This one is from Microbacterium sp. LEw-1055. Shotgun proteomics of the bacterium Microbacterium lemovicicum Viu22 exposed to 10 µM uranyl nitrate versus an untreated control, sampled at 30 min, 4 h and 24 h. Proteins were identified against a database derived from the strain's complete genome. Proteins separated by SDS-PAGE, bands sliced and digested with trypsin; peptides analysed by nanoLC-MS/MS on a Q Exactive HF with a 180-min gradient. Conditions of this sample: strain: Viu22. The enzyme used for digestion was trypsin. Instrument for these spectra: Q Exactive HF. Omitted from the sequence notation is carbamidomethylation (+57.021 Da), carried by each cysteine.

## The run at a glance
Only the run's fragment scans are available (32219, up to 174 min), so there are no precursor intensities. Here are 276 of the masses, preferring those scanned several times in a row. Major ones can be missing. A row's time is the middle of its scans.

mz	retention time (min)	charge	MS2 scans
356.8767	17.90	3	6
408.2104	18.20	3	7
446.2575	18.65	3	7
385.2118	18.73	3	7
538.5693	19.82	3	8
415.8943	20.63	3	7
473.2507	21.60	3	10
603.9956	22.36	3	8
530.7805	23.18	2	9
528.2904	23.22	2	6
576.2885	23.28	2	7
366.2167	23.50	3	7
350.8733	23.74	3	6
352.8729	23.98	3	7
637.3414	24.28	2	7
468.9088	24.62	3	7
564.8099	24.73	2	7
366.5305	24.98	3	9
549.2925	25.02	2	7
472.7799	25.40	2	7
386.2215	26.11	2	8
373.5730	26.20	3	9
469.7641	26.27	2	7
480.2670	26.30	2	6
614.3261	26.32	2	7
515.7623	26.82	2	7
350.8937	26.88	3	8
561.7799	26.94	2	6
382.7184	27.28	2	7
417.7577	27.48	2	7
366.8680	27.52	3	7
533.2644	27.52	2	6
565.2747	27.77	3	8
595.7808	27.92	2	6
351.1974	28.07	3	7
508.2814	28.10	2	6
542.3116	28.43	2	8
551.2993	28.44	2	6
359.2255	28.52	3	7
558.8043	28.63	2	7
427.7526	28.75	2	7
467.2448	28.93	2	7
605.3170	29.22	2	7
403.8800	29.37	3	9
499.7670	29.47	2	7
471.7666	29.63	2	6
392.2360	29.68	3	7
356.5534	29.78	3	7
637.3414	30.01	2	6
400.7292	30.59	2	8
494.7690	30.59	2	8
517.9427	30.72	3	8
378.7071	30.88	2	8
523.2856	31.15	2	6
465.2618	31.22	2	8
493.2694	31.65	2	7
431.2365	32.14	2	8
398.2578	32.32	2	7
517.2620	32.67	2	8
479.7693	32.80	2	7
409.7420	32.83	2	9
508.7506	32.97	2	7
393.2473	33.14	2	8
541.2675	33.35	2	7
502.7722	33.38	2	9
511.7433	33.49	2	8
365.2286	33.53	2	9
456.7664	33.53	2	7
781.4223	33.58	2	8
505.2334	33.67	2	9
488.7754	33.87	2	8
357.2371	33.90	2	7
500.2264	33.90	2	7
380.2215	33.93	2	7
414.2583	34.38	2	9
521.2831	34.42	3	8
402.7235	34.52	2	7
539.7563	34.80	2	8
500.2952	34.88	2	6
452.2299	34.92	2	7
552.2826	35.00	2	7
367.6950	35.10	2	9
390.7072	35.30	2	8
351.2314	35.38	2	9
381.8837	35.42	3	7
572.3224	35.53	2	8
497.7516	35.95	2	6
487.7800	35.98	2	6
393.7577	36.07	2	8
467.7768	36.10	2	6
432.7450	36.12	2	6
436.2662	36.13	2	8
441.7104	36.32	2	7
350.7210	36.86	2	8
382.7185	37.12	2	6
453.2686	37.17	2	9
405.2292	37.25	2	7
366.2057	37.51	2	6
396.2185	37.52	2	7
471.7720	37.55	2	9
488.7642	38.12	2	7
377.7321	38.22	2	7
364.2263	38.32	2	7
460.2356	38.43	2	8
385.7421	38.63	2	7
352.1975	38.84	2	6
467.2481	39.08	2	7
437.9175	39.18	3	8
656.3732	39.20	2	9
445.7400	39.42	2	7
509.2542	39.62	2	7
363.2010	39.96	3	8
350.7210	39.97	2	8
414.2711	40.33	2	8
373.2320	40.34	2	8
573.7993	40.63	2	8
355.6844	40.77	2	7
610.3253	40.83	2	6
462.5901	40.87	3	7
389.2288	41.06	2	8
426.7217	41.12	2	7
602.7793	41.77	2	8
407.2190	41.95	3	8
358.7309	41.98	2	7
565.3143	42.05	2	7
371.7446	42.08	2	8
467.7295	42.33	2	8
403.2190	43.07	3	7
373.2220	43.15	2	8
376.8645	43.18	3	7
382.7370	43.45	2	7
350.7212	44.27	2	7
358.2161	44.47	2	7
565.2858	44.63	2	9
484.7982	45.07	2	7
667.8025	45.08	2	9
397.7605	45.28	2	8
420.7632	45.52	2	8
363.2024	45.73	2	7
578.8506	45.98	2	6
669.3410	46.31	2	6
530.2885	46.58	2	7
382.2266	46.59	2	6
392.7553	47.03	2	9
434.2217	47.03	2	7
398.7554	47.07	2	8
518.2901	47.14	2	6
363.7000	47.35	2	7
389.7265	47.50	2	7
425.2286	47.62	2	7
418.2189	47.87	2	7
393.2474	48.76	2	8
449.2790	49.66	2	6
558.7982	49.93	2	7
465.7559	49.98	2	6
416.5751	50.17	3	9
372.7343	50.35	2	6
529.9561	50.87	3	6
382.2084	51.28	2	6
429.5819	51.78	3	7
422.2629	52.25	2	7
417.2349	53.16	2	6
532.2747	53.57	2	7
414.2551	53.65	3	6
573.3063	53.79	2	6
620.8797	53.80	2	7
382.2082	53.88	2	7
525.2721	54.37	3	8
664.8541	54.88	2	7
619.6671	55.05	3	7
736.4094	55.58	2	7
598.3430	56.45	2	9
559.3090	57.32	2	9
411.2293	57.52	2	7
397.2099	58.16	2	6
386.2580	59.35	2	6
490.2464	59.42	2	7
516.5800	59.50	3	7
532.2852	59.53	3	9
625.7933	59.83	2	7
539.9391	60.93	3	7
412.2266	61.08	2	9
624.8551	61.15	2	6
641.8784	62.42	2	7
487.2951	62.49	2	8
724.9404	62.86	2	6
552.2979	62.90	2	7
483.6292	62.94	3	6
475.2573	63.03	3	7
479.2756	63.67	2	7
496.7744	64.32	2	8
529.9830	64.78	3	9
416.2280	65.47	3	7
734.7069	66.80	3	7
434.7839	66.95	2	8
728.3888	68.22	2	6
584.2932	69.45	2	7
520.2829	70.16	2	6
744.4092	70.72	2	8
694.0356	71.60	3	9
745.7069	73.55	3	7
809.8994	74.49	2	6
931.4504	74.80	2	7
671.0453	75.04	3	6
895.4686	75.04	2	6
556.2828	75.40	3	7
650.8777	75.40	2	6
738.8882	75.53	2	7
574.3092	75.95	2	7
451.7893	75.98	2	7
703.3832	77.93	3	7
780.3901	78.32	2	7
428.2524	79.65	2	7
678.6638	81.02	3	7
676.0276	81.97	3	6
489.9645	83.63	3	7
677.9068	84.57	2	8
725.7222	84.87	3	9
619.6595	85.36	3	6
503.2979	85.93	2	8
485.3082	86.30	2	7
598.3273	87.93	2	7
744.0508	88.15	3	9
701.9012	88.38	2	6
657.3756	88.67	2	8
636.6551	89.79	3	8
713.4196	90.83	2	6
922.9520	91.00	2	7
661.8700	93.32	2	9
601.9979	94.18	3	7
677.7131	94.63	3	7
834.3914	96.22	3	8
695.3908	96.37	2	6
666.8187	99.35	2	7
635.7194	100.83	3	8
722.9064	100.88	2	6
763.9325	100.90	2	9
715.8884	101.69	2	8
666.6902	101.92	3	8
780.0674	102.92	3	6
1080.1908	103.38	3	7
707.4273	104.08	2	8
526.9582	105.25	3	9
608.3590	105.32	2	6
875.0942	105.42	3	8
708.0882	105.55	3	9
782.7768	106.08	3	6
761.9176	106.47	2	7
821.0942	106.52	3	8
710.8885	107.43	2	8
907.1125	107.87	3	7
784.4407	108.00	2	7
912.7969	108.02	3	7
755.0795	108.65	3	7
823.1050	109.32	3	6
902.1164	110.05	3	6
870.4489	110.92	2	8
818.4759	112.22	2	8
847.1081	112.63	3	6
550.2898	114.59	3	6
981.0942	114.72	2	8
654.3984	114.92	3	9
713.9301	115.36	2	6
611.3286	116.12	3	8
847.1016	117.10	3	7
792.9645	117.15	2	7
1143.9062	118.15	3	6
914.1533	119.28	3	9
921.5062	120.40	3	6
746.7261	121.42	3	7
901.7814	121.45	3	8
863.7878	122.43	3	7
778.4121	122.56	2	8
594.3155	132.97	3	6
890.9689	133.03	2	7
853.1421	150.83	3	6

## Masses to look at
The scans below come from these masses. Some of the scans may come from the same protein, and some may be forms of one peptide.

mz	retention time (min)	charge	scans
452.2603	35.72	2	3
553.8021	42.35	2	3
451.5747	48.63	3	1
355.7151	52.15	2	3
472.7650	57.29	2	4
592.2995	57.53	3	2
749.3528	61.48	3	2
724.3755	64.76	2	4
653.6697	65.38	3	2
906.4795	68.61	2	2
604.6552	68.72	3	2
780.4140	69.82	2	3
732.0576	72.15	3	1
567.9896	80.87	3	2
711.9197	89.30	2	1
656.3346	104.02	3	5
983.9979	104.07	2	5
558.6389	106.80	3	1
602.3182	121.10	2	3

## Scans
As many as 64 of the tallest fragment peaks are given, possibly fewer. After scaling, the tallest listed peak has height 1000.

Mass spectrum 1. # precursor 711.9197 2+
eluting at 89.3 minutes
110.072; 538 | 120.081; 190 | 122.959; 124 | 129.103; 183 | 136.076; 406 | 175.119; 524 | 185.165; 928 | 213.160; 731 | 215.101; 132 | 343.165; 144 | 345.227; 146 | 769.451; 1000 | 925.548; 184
Proposed sequence: LVVDAGVPLVDAVR
Probability correct: 90%
Peak annotations: 175.119 y1, 185.165 a2, 213.160 b2, 215.101 internal VD, 345.227 y3, 769.451 y7, 925.548 y9

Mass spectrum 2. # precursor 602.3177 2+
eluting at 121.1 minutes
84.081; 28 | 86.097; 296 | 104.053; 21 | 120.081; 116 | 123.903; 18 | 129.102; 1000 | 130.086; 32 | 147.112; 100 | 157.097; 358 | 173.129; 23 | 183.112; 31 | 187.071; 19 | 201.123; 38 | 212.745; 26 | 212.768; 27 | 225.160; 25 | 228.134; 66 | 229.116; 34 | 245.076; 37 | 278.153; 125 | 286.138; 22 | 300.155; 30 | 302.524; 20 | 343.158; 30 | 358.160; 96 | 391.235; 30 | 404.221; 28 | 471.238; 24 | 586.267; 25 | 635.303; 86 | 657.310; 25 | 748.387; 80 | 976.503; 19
Proposed sequence: GVADLLDEIMK
Probability correct: 75%
Could also be: GVADLLDELMK [20%]
Source protein: a variant or close relative of GTPase Der (der, A0A4Y4BCM1, Microbacterium maritypicum)
Peak annotations for the first candidate: 84.081 imm. K-NH3, 86.097 imm. L/I, 104.053 imm. M, 129.102 a2, 130.086 y1-NH3, 147.112 y1, 157.097 b2, 187.071 internal AD, 201.123 internal DL-CO, 228.134 b3, 229.116 internal DL, 245.076 internal DE, 278.153 y2, 286.138 internal VAD, 300.155 internal ADL, 343.158 b4, 358.160 internal LDE, 391.235 y3, 635.303 y5, 748.387 y6, 976.503 y8

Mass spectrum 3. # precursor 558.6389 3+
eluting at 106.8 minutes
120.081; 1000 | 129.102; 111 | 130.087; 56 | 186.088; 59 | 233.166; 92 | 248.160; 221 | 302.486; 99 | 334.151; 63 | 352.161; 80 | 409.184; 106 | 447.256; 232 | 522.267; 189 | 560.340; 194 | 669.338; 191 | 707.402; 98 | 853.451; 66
Proposed sequence: DVHGLFLANFLAQTK
Probability correct: 99%
Source protein: Glucose-6-phosphate isomerase (pgi, A0A147F198, Microbacterium testaceum)
Peak annotations: 120.081 imm. F, 129.102 y1-H2O, 130.087 y1-NH3, 186.088 internal AN, 248.160 y2, 334.151 b3-H2O, 352.161 b3, 409.184 b4, 447.256 y4, 522.267 b5, 560.340 y5, 669.338 b6, 707.402 y6, 853.451 b8

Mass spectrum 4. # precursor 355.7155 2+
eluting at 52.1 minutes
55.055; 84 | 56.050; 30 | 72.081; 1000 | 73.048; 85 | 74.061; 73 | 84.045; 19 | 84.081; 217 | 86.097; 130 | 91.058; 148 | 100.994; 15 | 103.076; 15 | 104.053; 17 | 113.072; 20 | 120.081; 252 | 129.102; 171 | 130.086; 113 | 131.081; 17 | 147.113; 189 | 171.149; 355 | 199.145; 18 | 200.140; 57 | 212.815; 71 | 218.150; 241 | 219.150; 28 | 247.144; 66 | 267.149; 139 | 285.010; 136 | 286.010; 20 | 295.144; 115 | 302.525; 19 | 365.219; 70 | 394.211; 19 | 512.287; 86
Proposed sequence: no confident match

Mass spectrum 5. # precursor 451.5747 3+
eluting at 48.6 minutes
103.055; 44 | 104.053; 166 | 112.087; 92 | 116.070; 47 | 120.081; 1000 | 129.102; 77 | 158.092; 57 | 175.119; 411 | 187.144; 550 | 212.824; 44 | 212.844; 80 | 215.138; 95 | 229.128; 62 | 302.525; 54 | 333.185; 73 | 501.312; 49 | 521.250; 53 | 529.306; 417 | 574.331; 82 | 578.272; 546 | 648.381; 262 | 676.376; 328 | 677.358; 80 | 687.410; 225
Proposed sequence: RTSIAFVGGMSAR
Probability correct: 99%
Peak annotations: 104.053 imm. M, 112.087 imm. R-NH3, 120.081 imm. F, 158.092 y1-NH3, 175.119 y1, 229.128 y2-NH3, 333.185 y3, 501.312 a5, 521.250 y5, 529.306 b5, 578.272 y6, 648.381 a6, 676.376 b6

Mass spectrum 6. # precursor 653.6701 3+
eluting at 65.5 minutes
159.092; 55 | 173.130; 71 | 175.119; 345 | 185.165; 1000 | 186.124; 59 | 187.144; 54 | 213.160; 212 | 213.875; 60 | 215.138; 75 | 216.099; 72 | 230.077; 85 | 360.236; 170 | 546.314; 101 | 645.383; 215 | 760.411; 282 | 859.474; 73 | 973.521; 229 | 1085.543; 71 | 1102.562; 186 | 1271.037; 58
Proposed sequence: VITNDGGSIENVDVWGKR
Probability correct: 99%
Peak annotations: 159.092 imm. W, 175.119 y1, 185.165 a2, 186.124 internal GK, 187.144 internal IT-CO, 213.160 b2, 215.138 internal IT, 216.099 internal TN, 230.077 internal ND, 360.236 y3, 546.314 y4, 645.383 y5, 760.411 y6, 859.474 y7, 973.521 y8, 1085.543 y9-NH3, 1102.562 y9

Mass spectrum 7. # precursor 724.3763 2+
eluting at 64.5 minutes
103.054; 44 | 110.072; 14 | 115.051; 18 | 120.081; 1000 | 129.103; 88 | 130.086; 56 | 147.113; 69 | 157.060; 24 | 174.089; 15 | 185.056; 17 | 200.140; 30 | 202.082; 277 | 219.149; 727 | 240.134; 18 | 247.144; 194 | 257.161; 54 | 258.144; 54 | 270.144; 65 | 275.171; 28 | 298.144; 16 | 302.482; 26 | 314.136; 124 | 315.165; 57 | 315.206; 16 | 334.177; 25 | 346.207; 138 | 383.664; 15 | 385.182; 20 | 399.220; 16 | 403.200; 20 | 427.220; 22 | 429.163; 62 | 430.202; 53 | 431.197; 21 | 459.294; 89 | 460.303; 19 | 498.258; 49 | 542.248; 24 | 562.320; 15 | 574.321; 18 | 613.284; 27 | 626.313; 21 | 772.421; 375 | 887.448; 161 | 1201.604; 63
Proposed sequence: FVSNIDPTDIAQK
Probability correct: 99%
Source protein: Glucose-6-phosphate isomerase (pgi, A0A147F198, Microbacterium testaceum)
Peak annotations: 120.081 imm. F, 129.103 y1-H2O, 130.086 y1-NH3, 147.113 y1, 174.089 internal SN-CO, 202.082 internal SN, 219.149 a2, 247.144 b2, 257.161 y2-H2O, 258.144 y2-NH3, 275.171 y2, 314.136 internal DPT, 315.165 internal SNI, 334.177 b3, 346.207 y3, 427.220 internal IDPT, 429.163 internal DPTD, 431.197 b4-NH3, 459.294 y4, 498.258 internal PTDIA, 574.321 y5, 626.313 internal PTDIAQ, 772.421 y7, 887.448 y8, 1201.604 y11

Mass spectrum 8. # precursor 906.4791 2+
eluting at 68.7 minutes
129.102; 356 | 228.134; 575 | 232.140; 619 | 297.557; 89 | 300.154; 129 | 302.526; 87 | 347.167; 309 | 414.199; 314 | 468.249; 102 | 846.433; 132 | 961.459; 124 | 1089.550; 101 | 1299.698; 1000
Proposed sequence: ADLNVPLKDAVITDDGR
Probability correct: 99%
Peak annotations: 228.134 internal LN, 232.140 y2, 300.154 b3, 347.167 y3, 414.199 b4, 846.433 y8, 961.459 y9, 1089.550 y10, 1299.698 y12

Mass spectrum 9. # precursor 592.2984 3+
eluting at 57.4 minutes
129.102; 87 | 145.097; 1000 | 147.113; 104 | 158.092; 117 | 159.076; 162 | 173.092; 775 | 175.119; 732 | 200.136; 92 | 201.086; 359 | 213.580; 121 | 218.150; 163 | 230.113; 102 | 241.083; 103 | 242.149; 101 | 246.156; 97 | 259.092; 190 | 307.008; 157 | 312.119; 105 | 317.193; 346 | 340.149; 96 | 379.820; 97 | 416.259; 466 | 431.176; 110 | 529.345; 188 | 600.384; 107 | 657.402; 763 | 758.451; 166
Proposed sequence: TAEEVEAEGTTGALVAAR
Probability correct: 99%
Source protein: Glucose-6-phosphate isomerase (pgi, A0A147F198, Microbacterium testaceum)
Peak annotations: 145.097 a2, 158.092 y1-NH3, 159.076 internal GT, 173.092 b2, 175.119 y1, 201.086 internal AE, 230.113 internal TGA, 241.083 internal EE-H2O, 242.149 internal GAL, 246.156 y2, 259.092 internal EE, 317.193 y3, 416.259 y4, 431.176 b4, 529.345 y5, 600.384 y6, 657.402 y7, 758.451 y8

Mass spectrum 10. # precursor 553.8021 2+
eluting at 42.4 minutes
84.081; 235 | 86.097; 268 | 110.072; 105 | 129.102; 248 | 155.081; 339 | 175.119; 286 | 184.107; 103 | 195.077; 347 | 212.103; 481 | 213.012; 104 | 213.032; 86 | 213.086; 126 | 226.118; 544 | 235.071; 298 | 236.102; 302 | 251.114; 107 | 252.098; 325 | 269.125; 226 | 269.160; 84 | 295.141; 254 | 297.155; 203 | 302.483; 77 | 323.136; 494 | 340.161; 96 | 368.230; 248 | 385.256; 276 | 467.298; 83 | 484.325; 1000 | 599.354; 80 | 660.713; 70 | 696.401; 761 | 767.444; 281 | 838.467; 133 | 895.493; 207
Proposed sequence: NPGAAPDVPLR
Probability correct: 99%
Peak annotations: 86.097 imm. L/I, 155.081 internal PG, 175.119 y1, 184.107 a2, 195.077 b2-NH3, 212.103 b2, 213.086 internal PD, 226.118 internal PGA, 251.114 b3-H2O, 252.098 b3-NH3, 269.125 b3, 297.155 internal PGAA, 323.136 b4-NH3, 340.161 b4, 368.230 y3-NH3, 385.256 y3, 467.298 y4-NH3, 484.325 y4, 599.354 y5, 696.401 y6, 767.444 y7, 838.467 y8, 895.493 y9

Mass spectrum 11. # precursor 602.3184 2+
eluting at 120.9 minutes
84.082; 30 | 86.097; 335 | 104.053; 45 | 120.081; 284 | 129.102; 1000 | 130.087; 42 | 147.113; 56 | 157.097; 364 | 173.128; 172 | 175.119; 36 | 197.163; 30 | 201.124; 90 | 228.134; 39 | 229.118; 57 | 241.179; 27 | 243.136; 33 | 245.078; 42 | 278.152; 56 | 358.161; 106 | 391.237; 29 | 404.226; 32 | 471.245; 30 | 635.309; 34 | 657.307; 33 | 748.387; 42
Proposed sequence: GVADLLDEIMK
Probability correct: 75%
Could also be: GVADLLDELMK [20%]
Source protein: a variant or close relative of GTPase Der (der, A0A4Y4BCM1, Microbacterium maritypicum)
Peak annotations for the first candidate: 84.082 imm. K-NH3, 86.097 imm. L/I, 104.053 imm. M, 129.102 a2, 130.087 y1-NH3, 147.113 y1, 157.097 b2, 201.124 internal DL-CO, 228.134 b3, 229.118 internal DL, 243.136 internal EI, 245.078 internal DE, 278.152 y2, 358.161 internal LDE, 391.237 y3, 471.245 internal LLDE, 635.309 y5, 748.387 y6

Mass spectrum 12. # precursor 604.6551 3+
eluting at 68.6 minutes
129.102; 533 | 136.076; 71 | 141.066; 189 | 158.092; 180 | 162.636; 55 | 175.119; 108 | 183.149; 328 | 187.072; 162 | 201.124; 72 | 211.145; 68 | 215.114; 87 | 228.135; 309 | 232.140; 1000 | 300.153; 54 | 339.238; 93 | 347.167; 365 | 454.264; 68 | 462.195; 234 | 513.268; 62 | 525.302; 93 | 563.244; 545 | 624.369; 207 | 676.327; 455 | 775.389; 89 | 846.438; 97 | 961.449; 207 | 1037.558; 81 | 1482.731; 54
Same neutral mass as scan 8, at another charge and at about the same time. Recurring here: scan 8's b3, y2, y3, y8 and y9.
Proposed sequence: ADLNVPLKDAVITDDGR
Probability correct: 99%
Peak annotations: 158.092 y1-NH3, 175.119 y1, 183.149 internal PL-CO, 187.072 b2, 211.145 internal PL, 215.114 y2-NH3, 228.135 internal LN, 232.140 y2, 300.153 b3, 339.238 internal PLK, 347.167 y3, 454.264 internal PLKD, 462.195 y4, 513.268 b5, 525.302 internal PLKDA, 563.244 y5, 624.369 internal PLKDAV, 676.327 y6, 775.389 y7, 846.438 y8, 961.449 y9, 1037.558 b10

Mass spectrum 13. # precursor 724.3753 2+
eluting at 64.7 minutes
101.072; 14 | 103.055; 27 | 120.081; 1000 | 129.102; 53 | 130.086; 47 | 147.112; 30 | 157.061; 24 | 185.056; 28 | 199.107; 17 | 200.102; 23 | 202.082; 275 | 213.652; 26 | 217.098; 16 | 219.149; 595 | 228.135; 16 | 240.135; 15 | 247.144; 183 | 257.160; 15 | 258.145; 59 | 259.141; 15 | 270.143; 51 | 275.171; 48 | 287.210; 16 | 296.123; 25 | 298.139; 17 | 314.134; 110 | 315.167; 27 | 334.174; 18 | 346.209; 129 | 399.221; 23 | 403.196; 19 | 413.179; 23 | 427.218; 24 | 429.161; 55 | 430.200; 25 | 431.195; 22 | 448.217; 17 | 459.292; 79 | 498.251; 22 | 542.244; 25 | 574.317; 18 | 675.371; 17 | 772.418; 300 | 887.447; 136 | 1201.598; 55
The same precursor as scan 7 and at about the same time. The peaks in common include scan 7's y1, y2, y3, y4, y5, y7, y8 and y11.
Proposed sequence: FVSNIDPTDIAQK
Probability correct: 99%
Source protein: Glucose-6-phosphate isomerase (pgi, A0A147F198, Microbacterium testaceum)
Peak annotations: 101.072 imm. Q, 120.081 imm. F, 129.102 y1-H2O, 130.086 y1-NH3, 147.112 y1, 199.107 internal PT, 200.102 internal AQ, 202.082 internal SN, 219.149 a2, 228.135 internal NI, 247.144 b2, 257.160 y2-H2O, 258.145 y2-NH3, 275.171 y2, 296.123 internal DPT-H2O, 314.134 internal DPT, 315.167 internal SNI, 334.174 b3, 346.209 y3, 427.218 internal IDPT, 429.161 internal DPTD, 430.200 b4-H2O, 431.195 b4-NH3, 448.217 b4, 459.292 y4, 498.251 internal PTDIA, 574.317 y5, 675.371 y6, 772.418 y7, 887.447 y8, 1201.598 y11

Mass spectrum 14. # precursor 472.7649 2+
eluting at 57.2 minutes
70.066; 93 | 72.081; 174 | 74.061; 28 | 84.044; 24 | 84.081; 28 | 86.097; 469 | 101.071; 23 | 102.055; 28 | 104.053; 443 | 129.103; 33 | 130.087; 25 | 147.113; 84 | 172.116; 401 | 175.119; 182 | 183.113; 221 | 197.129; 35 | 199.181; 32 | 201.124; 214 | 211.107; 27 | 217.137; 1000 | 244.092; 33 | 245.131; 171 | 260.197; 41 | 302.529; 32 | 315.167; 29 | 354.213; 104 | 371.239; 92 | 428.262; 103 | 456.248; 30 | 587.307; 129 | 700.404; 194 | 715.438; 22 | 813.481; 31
Proposed sequence: MLLDTPVR
Probability correct: 99%
Peak annotations: 70.066 imm. P, 72.081 imm. V, 74.061 imm. T, 86.097 imm. L/I, 104.053 imm. M, 175.119 y1, 197.129 internal PV, 217.137 a2, 245.131 b2, 354.213 y3-NH3, 371.239 y3, 587.307 y5, 700.404 y6, 813.481 y7

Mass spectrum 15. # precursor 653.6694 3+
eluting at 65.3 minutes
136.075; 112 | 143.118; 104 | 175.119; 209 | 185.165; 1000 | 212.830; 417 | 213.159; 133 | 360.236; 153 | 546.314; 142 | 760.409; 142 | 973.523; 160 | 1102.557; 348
The same precursor as scan 6 and at about the same time. Shared peaks include scan 6's b2, y1, y3, y4, y6, y8 and y9.
Proposed sequence: VITNDGGSIENVDVWGKR
Probability correct: 90%
Peak annotations: 175.119 y1, 185.165 a2, 213.159 b2, 360.236 y3, 546.314 y4, 760.409 y6, 973.523 y8, 1102.557 y9

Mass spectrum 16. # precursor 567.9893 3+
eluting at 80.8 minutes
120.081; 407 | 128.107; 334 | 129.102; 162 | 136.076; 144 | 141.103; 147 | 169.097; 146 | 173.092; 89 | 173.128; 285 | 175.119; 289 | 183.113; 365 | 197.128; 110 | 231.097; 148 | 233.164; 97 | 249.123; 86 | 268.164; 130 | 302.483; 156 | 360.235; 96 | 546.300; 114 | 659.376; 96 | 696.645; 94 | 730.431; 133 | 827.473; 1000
Proposed sequence: VTEFLTAIPAIGEGKR
Probability correct: 90%
Peak annotations: 120.081 imm. F, 141.103 internal PA-CO, 169.097 internal PA, 173.092 internal TA, 173.128 a2, 175.119 y1, 183.113 b2-H2O, 231.097 internal TE, 360.235 y3, 546.300 y5, 659.376 y6, 827.473 y8

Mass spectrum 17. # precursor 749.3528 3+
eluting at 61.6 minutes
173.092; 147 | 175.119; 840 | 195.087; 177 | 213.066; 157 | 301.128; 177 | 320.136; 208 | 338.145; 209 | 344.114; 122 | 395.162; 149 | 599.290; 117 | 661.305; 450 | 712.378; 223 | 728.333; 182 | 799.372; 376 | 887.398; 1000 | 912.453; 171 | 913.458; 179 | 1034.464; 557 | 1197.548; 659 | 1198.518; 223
Proposed sequence: AEHGLGYAIHYFPEHAYDR
Probability correct: 99%
Peak annotations: 173.092 a2, 175.119 y1, 195.087 internal HG, 301.128 internal HY, 320.136 b3-H2O, 338.145 b3, 395.162 b4, 661.305 y5, 728.333 b7, 799.372 b8, 887.398 y7, 912.453 b9, 913.458 b9 13C, 1034.464 y8

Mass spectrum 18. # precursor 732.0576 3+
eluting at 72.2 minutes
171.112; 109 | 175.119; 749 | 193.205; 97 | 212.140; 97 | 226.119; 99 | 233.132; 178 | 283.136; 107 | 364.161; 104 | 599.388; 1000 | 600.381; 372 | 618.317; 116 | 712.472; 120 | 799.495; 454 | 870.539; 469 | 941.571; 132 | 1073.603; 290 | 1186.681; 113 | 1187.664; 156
Proposed sequence: GIGPQSGGRDDAAAAASLPLTIR
Probability correct: 90%
Peak annotations: 171.112 b2, 175.119 y1, 226.119 internal PQ, 599.388 y5, 712.472 y6, 799.495 y7, 870.539 y8, 941.571 y9

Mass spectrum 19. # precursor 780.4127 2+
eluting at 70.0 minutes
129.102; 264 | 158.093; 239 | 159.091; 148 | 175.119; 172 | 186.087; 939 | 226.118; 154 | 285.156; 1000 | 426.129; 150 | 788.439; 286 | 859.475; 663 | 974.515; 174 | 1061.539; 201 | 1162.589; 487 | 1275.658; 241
Proposed sequence: NAVLTSDAPGFVVNR
Probability correct: 99%
Peak annotations: 158.093 a2, 175.119 y1, 186.087 b2, 226.118 internal APG, 285.156 b3, 788.439 y7, 859.475 y8, 974.515 y9, 1061.539 y10, 1162.589 y11, 1275.658 y12

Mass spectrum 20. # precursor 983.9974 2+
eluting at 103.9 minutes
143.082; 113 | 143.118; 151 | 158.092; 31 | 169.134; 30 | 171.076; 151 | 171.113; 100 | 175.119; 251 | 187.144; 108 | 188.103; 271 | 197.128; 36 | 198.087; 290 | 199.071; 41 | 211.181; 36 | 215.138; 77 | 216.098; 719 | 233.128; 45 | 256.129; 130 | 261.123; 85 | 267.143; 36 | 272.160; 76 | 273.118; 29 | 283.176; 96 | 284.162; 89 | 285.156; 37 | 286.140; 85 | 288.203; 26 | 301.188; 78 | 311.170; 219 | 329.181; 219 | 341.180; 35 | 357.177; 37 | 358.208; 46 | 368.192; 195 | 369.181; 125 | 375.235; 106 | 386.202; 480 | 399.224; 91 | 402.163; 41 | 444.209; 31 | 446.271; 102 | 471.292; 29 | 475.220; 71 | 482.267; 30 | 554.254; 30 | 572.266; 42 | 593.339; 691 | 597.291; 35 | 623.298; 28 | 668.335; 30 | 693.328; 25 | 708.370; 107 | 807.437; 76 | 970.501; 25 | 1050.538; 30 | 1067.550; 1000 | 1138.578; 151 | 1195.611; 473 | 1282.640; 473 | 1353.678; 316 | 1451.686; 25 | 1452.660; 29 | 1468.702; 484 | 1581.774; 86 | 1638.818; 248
Proposed sequence: NTLGIDASGAPYVDFASLR
Probability correct: 99%
Peak annotations: 143.118 internal LG-CO, 158.092 y1-NH3, 171.113 internal LG, 175.119 y1, 187.144 internal TL-CO, 188.103 a2, 197.128 internal TL-H2O, 198.087 b2-H2O, 199.071 b2-NH3, 215.138 internal TL, 216.098 b2, 233.128 internal PY-CO, 261.123 internal PY, 272.160 internal TLG, 286.140 internal GID, 288.203 y2, 301.188 a3, 311.170 b3-H2O, 329.181 b3, 357.177 internal GIDA, 358.208 y3-NH3, 368.192 b4-H2O, 369.181 b4-NH3, 375.235 y3, 386.202 b4, 399.224 internal LGID, 446.271 y4, 475.220 internal PYVD, 593.339 y5, 597.291 b6-NH3, 708.370 y6, 807.437 y7, 970.501 y8, 1067.550 y9, 1138.578 y10, 1195.611 y11, 1282.640 y12, 1353.678 y13, 1451.686 y14-NH3, 1468.702 y14, 1581.774 y15, 1638.818 y16

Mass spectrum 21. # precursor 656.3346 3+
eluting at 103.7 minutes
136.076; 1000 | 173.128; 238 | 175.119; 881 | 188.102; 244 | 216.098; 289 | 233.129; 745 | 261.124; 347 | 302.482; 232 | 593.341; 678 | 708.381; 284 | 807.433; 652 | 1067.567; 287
The same neutral mass as scan 20, in a different charge state and at about the same time. Shared peaks include that scan's b2, y1, y5, y6, y7 and y9.
Proposed sequence: NTLGIDASGAPYVDFASLR
Probability correct: 90%
Peak annotations: 136.076 imm. Y, 175.119 y1, 188.102 a2, 216.098 b2, 233.129 internal PY-CO, 261.124 internal PY, 593.341 y5, 708.381 y6, 807.433 y7, 1067.567 y9

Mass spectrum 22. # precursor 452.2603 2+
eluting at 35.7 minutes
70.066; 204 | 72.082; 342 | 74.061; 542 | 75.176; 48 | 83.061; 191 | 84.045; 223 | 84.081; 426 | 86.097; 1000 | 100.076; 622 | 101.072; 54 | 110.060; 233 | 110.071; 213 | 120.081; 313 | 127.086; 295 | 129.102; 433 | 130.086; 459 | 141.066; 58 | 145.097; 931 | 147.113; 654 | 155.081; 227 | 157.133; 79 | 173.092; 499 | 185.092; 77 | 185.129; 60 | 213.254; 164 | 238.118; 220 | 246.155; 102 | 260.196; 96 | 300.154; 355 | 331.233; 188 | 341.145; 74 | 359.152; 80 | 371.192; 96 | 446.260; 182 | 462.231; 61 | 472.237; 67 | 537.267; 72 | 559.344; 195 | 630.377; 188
Proposed sequence: ATTAIDAIK
Probability correct: 99%
Peak annotations: 74.061 imm. T, 84.081 imm. K-NH3, 86.097 imm. L/I, 129.102 y1-H2O, 130.086 y1-NH3, 145.097 a2, 147.113 y1, 155.081 b2-H2O, 157.133 internal AI-CO, 173.092 b2, 185.129 internal AI, 260.196 y2, 300.154 internal AID, 331.233 y3, 371.192 internal AIDA, 446.260 y4, 559.344 y5, 630.377 y6

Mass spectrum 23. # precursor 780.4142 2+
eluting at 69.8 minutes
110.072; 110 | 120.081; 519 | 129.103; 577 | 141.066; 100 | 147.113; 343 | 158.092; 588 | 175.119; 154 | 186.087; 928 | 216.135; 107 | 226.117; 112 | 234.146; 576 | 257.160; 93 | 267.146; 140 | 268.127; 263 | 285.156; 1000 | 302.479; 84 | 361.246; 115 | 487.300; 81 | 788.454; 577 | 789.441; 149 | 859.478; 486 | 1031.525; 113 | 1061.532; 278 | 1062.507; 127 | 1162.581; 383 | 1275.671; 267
Same precursor as scan 19 and at about the same time. The peaks in common include scan 19's b2, b3, y1, y8, y10, y11 and y12.
Proposed sequence: NAVLTSDAPGFVVNR
Probability correct: 99%
Peak annotations: 120.081 imm. F, 158.092 a2, 175.119 y1, 186.087 b2, 226.117 internal APG, 257.160 a3, 267.146 b3-H2O, 268.127 b3-NH3, 285.156 b3, 487.300 y4, 859.478 y8, 1061.532 y10, 1162.581 y11, 1275.671 y12

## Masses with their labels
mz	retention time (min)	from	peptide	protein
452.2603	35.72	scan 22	ATTAIDAIK	-
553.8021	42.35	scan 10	NPGAAPDVPLR	-
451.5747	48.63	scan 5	RTSIAFVGGMSAR	-
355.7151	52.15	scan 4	not assigned	-
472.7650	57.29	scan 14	MLLDTPVR	-
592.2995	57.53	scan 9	TAEEVEAEGTTGALVAAR	pgi
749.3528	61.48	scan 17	AEHGLGYAIHYFPEHAYDR	-
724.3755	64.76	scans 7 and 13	FVSNIDPTDIAQK	pgi
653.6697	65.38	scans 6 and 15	VITNDGGSIENVDVWGKR	-
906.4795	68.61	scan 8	ADLNVPLKDAVITDDGR	-
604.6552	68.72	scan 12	ADLNVPLKDAVITDDGR	-
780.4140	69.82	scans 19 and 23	NAVLTSDAPGFVVNR	-
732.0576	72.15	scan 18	GIGPQSGGRDDAAAAASLPLTIR	-
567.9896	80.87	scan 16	VTEFLTAIPAIGEGKR	-
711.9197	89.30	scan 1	LVVDAGVPLVDAVR	-
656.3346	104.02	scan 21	NTLGIDASGAPYVDFASLR	-
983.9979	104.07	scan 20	NTLGIDASGAPYVDFASLR	-
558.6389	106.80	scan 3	DVHGLFLANFLAQTK	pgi
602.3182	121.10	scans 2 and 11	GVADLLDEIMK (I or L uncertain)	a variant or close relative of der

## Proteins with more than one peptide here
- Scans 3, 7, 9 and 13: 3 peptides of Glucose-6-phosphate isomerase (pgi, A0A147F198, Microbacterium testaceum). These scans cover residues 194-206, 444-458 and 465-482 of its 571 residues.